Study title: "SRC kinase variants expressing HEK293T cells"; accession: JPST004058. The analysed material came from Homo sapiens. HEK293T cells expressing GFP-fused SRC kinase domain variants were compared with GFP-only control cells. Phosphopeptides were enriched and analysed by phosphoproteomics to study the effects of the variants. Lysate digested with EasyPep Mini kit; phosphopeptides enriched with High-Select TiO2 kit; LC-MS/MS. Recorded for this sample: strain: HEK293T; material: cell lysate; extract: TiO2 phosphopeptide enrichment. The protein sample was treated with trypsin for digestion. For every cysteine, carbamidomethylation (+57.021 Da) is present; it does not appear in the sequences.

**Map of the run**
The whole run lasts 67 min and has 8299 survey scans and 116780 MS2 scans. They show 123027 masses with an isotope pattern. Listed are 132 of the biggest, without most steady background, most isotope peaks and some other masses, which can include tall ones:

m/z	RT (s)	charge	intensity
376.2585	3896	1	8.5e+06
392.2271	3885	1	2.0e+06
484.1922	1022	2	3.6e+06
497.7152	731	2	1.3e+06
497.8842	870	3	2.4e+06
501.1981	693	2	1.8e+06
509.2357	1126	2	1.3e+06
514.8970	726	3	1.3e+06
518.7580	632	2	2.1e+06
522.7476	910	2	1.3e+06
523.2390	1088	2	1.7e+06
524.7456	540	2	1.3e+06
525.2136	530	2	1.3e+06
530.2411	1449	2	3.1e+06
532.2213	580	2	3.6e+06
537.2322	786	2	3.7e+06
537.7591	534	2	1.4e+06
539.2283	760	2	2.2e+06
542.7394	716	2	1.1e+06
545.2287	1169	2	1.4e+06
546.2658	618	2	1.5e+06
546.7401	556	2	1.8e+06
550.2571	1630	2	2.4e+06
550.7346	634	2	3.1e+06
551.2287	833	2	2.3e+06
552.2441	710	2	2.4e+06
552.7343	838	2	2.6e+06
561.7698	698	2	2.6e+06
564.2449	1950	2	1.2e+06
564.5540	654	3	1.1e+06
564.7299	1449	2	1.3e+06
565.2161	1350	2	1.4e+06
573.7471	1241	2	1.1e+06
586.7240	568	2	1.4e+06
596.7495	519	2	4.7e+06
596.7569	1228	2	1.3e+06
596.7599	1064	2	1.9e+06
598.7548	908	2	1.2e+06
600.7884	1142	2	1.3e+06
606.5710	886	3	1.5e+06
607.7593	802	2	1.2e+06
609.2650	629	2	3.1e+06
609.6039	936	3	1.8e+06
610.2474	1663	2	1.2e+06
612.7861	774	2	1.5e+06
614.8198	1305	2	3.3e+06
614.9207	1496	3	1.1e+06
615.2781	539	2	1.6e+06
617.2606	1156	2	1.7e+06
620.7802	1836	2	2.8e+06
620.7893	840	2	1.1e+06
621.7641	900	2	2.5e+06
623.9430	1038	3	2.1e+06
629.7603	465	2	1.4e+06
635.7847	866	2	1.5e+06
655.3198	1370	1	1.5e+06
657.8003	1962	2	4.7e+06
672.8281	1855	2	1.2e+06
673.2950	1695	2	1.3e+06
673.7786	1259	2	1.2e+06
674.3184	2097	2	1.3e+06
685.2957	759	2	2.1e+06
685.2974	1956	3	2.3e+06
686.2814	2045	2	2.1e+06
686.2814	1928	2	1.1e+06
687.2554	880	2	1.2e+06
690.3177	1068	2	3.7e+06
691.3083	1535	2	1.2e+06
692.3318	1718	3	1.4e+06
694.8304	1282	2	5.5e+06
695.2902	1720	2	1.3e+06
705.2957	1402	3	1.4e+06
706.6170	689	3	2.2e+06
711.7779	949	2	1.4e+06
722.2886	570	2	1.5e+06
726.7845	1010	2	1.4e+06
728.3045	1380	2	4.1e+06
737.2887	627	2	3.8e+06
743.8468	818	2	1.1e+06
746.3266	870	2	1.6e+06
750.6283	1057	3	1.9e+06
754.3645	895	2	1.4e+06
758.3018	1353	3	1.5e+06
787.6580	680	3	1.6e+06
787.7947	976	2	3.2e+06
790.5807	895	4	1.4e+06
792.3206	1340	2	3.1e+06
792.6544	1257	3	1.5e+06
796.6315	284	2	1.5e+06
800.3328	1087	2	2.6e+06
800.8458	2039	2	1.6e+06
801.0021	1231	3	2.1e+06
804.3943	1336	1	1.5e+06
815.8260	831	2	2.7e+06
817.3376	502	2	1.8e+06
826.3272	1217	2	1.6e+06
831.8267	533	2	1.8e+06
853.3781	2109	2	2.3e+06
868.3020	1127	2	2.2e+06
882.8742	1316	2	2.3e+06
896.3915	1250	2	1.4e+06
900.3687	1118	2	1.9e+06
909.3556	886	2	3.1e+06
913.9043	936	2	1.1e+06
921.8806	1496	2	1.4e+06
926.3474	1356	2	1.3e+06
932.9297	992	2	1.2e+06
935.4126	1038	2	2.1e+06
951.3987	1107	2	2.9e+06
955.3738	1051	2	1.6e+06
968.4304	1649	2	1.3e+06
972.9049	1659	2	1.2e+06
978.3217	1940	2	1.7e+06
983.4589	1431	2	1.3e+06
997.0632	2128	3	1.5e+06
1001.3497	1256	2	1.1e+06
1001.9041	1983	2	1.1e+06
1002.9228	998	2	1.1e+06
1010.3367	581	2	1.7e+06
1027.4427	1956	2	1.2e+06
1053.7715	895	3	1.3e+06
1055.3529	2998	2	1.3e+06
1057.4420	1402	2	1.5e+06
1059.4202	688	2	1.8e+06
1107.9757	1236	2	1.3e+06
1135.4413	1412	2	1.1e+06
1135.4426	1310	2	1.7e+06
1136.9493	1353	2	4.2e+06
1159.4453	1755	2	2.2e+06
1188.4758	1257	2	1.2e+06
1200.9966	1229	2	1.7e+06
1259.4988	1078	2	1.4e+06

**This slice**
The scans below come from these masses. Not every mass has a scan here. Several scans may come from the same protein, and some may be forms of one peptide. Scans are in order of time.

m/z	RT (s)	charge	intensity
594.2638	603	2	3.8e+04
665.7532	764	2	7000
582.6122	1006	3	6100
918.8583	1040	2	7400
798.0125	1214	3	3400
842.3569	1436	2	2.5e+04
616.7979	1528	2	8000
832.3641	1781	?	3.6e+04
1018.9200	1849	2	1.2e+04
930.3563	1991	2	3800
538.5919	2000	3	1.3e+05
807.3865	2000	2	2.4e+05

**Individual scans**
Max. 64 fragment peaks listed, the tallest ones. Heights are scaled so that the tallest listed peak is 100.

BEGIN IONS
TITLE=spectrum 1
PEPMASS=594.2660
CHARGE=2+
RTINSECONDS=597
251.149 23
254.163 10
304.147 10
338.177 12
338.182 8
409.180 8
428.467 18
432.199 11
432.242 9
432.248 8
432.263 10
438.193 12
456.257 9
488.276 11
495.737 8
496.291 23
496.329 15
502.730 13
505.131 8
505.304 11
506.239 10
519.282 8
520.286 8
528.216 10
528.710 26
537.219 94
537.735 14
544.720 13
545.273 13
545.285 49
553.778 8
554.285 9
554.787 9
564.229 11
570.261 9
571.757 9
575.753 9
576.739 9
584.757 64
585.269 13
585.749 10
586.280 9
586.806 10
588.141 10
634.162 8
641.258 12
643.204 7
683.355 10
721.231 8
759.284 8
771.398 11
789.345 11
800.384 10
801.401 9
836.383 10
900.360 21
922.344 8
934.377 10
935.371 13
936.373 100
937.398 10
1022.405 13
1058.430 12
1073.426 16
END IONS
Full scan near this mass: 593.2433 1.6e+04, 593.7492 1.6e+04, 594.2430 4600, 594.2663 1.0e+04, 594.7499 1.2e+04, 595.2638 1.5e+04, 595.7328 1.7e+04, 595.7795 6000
Peak labels: b2 (254.163), y2 (338.182), parent-H3PO4²⁺ (545.273), parent-H2O²⁺ (585.269), parent-NH3²⁺ (585.749), b7 (683.355), y6-NH3 (759.284), y8-H3PO4 (836.383), y8 (934.377)
Call: RPGTEAAS[+79.9663]YR (prob. 35%); alternatively LHSY[+79.9663]SSPSTK with an M+1 precursor (prob. 10%)
More than one sequence is compatible with the scan.

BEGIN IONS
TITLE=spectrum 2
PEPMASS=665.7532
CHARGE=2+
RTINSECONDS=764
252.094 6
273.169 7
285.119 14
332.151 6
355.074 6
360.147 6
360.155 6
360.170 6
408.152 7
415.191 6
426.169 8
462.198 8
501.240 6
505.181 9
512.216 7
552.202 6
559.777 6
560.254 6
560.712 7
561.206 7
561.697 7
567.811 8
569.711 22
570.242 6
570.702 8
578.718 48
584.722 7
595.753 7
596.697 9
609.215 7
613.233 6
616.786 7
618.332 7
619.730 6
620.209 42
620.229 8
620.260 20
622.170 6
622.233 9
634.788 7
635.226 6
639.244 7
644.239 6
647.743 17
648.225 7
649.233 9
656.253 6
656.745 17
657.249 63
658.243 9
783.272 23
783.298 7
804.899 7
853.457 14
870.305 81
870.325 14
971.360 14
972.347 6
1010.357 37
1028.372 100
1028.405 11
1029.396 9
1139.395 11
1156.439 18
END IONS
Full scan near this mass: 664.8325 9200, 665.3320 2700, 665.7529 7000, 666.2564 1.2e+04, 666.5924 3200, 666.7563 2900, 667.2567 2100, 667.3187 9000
Peak labels: b3-H2O (285.119), b4 (360.155), y3 (505.181), y9-H2O²⁺ (569.711), y9²⁺ (578.718), y10-H2O²⁺ (613.233), y4 (620.209), y10²⁺ (622.233), parent-H2O²⁺ (656.745), y5 (783.272), y6 (870.305), y7 (971.360), y8-H2O (1010.357), y8 (1028.372), y9-NH3 (1139.395), y9 (1156.439)
Call: SSQGTSYDSY[+79.9663]R (prob. 99%)

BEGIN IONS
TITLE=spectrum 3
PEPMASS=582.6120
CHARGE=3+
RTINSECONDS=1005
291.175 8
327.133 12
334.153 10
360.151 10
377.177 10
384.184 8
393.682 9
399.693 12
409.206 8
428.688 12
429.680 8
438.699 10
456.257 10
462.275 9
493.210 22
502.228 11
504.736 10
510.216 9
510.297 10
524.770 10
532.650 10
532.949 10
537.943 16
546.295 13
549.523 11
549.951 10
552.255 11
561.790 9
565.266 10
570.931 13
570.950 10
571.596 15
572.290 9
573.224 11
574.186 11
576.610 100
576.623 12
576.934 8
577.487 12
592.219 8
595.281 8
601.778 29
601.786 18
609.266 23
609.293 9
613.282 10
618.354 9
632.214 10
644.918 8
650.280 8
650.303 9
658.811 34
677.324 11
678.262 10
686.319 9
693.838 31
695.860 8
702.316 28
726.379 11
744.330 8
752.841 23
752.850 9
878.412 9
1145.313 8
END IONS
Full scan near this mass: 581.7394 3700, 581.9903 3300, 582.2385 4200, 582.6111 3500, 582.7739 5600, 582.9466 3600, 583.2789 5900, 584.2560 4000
Peak labels: y7-H2O²⁺ (428.688), y8-NH3²⁺ (493.210), y13³⁺ (502.228), parent-H3PO4³⁺ (549.951), parent-H2O³⁺ (576.610), parent-NH3³⁺ (576.934), y10²⁺ (601.778), y5 (609.266), b11-NH3²⁺ (609.293), y11-NH3²⁺ (650.280), y11²⁺ (658.811), y12²⁺ (702.316), b7-H2O (726.379), y13-NH3²⁺ (744.330), y13²⁺ (752.841)
Call: QLTSNTVQQHPST[+79.9663]PK (prob. 40%); alternatively QLTSNTVQQHPS[+79.9663]TPK (prob. 35%)
Positional isomers that this scan does not fully resolve.

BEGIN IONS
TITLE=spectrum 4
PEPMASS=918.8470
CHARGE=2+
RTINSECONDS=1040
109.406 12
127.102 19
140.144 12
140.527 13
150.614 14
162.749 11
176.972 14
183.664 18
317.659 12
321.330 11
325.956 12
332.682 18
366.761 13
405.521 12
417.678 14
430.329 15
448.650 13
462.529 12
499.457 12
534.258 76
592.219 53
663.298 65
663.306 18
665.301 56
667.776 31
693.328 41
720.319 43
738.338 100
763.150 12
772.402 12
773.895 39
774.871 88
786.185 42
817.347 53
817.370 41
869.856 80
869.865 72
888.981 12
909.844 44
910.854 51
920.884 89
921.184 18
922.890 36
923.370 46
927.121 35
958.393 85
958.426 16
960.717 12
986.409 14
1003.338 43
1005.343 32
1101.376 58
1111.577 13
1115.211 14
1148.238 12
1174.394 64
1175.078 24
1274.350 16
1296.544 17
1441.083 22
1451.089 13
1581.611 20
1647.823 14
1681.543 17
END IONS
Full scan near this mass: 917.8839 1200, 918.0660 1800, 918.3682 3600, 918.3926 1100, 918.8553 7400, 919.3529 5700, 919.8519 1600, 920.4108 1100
Peak labels: b7²⁺ (417.678), b4 (534.258), b5 (663.298), b6 (720.319), b7-NH3 (817.347), parent-H3PO4²⁺ (869.856), parent-H2O²⁺ (909.844), y7 (1003.338), y9 (1174.394)
Call: KFEEEGNPY[+79.9663]Y[+79.9663]SSAR (prob. 75%)

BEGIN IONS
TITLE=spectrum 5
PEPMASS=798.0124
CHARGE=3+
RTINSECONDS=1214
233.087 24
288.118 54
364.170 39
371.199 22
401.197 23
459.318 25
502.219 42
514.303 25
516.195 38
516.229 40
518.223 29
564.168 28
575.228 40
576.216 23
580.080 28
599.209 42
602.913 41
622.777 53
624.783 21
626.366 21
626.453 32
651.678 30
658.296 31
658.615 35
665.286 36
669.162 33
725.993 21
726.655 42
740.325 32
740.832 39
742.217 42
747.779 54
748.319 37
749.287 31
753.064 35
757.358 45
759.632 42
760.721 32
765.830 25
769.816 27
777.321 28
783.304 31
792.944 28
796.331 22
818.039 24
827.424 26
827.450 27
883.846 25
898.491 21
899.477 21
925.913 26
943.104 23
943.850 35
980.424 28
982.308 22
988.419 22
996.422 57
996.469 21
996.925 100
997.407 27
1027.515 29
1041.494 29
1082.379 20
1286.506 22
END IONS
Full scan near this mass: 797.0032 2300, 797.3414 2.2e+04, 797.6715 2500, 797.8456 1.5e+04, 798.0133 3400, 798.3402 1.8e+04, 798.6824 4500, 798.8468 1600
Peak labels: b3 (288.118), b4 (401.197), y5 (626.366), y18³⁺ (725.993), b12²⁺ (747.779), b13²⁺ (783.304), y7 (827.450), b15²⁺ (883.846), y8 (898.491), y16²⁺ (996.422), y16²⁺ iso1 (996.925), y9 (1027.515)
Call: SEALPEHTPY[+79.9663]CEASNPRPEK (prob. 70%); alternatively SEALPEHT[+79.9663]PYCEASNPRPEK (prob. 20%)
Positional isomers that this scan does not fully resolve.

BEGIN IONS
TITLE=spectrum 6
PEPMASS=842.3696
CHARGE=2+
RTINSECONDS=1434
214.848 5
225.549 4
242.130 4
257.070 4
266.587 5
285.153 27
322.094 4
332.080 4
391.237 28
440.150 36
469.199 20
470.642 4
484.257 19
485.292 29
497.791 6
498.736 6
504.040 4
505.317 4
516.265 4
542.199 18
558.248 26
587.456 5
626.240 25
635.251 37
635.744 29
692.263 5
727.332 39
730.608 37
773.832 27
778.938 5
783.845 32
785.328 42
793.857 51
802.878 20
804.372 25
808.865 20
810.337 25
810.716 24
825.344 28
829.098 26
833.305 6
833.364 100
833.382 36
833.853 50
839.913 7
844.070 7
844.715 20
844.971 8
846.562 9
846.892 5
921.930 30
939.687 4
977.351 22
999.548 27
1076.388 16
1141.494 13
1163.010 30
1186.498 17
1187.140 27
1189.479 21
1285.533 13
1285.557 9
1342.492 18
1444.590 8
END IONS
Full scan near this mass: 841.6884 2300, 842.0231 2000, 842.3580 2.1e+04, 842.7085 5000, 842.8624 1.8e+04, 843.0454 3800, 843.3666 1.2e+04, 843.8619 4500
Peak labels: y4 (485.292), y12²⁺ (773.832), parent-H2O²⁺ (833.364), parent-NH3²⁺ (833.853), y9 (1186.498), y10 (1285.557)
Call: HFNVNTDY[+79.9663]QNPVR (prob. 90%)

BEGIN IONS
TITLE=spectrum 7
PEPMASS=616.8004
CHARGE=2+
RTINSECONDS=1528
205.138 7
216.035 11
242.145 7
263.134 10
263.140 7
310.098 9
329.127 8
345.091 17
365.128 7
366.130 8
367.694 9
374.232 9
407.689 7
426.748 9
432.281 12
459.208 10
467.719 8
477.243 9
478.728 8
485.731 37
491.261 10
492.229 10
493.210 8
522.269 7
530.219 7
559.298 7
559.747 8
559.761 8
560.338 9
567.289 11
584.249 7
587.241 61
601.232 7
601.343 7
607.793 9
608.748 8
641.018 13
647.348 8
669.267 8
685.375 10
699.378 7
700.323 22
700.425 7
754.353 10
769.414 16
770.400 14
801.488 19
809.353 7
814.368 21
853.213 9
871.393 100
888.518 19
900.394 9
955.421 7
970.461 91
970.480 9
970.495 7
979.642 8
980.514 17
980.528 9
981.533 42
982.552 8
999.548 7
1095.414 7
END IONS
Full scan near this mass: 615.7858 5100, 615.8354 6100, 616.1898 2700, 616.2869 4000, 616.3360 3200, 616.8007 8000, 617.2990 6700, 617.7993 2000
Peak labels: b2 (345.091), y4 (432.281), y5 (560.338), parent-H2O²⁺ (607.793), y7 (801.488), y8 (888.518), b7 (900.394)
Call: YT[+79.9663]SQLQVSVK (prob. 80%); alternatively Y[+79.9663]TSQLQVSVK (prob. 5%)
Positional isomers that this scan does not fully resolve.

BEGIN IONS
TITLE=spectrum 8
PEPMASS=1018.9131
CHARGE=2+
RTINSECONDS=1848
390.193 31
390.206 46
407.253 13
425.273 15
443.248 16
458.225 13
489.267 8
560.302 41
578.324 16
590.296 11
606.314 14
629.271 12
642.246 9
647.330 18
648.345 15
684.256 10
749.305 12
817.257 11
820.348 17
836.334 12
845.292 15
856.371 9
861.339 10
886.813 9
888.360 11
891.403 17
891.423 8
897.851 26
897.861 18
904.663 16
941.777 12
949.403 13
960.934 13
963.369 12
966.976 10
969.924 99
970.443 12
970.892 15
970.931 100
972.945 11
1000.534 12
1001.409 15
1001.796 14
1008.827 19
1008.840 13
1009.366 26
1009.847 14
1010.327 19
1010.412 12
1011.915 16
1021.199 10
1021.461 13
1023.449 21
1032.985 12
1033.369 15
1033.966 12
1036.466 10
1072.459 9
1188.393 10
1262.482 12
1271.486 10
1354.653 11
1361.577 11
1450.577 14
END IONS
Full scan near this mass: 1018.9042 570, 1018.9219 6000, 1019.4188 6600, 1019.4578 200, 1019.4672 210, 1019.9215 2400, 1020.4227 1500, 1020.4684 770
Peak labels: y4 (390.193), b4 (443.248), y5 (489.267), y6 (560.302), b5 (606.314), y7 (647.330), y9 (891.403), y16²⁺ (897.851), parent-H3PO4²⁺ (969.924), parent-NH3²⁺ (1010.412), b13-H3PO4 (1450.577)
Call: LESLYS[+79.9663]DEEDESAVGADK (prob. 80%); alternatively LESLY[+79.9663]SDEEDESAVGADK (prob. 5%)
Positional isomers that this scan does not fully resolve.

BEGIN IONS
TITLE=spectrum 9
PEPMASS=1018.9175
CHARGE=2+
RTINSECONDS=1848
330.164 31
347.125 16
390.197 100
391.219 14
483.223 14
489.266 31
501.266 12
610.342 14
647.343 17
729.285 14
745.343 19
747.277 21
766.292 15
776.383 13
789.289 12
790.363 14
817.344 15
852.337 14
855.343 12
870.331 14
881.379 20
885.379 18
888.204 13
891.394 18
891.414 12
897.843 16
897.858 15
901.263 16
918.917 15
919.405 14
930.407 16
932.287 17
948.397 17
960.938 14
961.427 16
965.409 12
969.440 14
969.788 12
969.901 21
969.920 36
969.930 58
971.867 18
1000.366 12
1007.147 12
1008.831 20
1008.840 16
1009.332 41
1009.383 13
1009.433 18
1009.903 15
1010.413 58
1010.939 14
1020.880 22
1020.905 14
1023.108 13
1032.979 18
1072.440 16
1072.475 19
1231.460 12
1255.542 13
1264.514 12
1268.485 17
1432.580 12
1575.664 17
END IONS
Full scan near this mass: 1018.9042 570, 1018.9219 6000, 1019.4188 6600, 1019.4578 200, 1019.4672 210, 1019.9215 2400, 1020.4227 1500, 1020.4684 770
Peak labels: b3 (330.164), y4 (390.197), y5 (489.266), y7 (647.343), y8 (776.383), y14-NH3²⁺ (789.289), b7-H3PO4 (790.363), b7-H2O (870.331), y9 (891.414), y16²⁺ (897.858), b8-H3PO4 (919.405), parent-H3PO4²⁺ (969.930), parent-H2O²⁺ (1009.903), parent-NH3²⁺ (1010.413), y12 (1264.514)
Call: LESLYS[+79.9663]DEEDESAVGADK (prob. 85%); alternatively LES[+79.9663]LYSDEEDESAVGADK (prob. 15%)
Positional isomers that this scan does not fully resolve.

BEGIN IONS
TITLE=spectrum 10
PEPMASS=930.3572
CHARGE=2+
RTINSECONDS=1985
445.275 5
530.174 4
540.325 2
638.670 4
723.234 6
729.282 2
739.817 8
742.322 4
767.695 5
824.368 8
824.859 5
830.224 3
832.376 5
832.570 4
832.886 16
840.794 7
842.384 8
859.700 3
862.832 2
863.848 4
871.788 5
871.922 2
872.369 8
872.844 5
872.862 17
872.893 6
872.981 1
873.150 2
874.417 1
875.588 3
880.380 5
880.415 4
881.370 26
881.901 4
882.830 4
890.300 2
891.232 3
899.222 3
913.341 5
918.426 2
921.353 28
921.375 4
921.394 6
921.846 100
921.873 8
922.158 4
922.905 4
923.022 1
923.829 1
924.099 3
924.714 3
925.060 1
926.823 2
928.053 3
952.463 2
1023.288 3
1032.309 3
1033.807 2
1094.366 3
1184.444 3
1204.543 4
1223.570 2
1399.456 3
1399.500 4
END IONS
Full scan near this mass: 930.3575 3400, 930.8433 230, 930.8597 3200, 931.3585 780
Peak labels: y4 (445.275), parent-H3PO4²⁺ (881.370), b7-NH3 (891.232), parent-H2O²⁺ (921.353), parent-NH3²⁺ (921.846), y8 (952.463), b8 (1023.288), y10 (1223.570)
Call: QS[+79.9663]S[+79.9663]SSRDDNMFQIGK (prob. 20%); alternatively QS[+79.9663]SSS[+79.9663]RDDNMFQIGK (prob. 15%); alternatively QS[+79.9663]SS[+79.9663]SRDDNMFQIGK (prob. 15%); alternatively QSS[+79.9663]S[+79.9663]SRDDNMFQIGK (prob. 15%)
Positional isomers that this scan does not fully resolve.

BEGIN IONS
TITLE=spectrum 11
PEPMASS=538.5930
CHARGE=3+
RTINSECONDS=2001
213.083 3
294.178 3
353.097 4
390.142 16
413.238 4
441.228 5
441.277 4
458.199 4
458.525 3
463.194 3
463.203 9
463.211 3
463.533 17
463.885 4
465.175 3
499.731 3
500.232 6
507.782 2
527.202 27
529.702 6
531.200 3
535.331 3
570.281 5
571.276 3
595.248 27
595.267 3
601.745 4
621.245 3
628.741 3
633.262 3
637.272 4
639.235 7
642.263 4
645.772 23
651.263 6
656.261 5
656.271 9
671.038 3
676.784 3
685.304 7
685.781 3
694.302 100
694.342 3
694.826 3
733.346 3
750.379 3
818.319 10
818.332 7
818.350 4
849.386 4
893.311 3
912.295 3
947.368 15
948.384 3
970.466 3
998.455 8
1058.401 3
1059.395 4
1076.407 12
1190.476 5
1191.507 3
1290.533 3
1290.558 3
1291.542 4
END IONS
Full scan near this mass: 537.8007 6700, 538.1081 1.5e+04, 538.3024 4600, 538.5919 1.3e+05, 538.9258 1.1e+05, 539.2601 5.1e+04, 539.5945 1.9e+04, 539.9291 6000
Peak labels: y2 (390.142), y10³⁺ (463.203), y6-H2O²⁺ (465.175), y3 (527.202), y7-H2O²⁺ (529.702), y8²⁺ (595.248), y9-NH3²⁺ (637.272), y9²⁺ (645.772), y10-H2O²⁺ (685.304), y10-NH3²⁺ (685.781), y10²⁺ (694.302), y5 (818.319), y6 (947.368), y7-H2O (1058.401), y7-NH3 (1059.395), y7 (1076.407), y9 (1290.533), y9 iso1 (1291.542)
Call: IIPTLEEYQHY[+79.9663]K (prob. 98%)

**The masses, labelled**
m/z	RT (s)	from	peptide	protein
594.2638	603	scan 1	RPGTEAAS[+79.9663]YR (only a guess)	CEP170B, if the peptide is right
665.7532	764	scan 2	SSQGTSYDSY[+79.9663]R	GEMIN4
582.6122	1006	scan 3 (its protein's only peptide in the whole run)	QLTSNTVQQHPST[+79.9663]PK (only a guess)	NFAT5, if the peptide is right (rests on one peptide)
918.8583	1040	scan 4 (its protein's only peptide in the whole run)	KFEEEGNPY[+79.9663]Y[+79.9663]SSAR (uncertain)	MCCC2, if the peptide is right (rests on one peptide)
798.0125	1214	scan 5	SEALPEHTPY[+79.9663]CEASNPRPEK (site uncertain)	CEP170B
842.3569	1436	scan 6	HFNVNTDY[+79.9663]QNPVR	TDRD3
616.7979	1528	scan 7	YT[+79.9663]SQLQVSVK (site uncertain)	CEP170B
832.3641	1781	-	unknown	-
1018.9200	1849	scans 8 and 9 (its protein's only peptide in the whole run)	LESLYS[+79.9663]DEEDESAVGADK (site uncertain)	SLC12A4 (rests on one peptide)
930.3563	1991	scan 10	QS[+79.9663]S[+79.9663]SSRDDNMFQIGK (only a guess)	SUB1, if the peptide is right
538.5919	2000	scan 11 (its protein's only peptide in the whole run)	IIPTLEEYQHY[+79.9663]K	HNRNPK (rests on one peptide)
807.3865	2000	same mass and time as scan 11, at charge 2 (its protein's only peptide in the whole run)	IIPTLEEYQHY[+79.9663]K	HNRNPK (rests on one peptide)

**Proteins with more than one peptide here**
- Scans 5 and 7: 2 peptides of Centrosomal protein of 170 kDa protein B (CEP170B, Q9Y4F5). These scans cover residues 115-124 and 131-150 of its 1589 residues. Scan 1 may belong here too.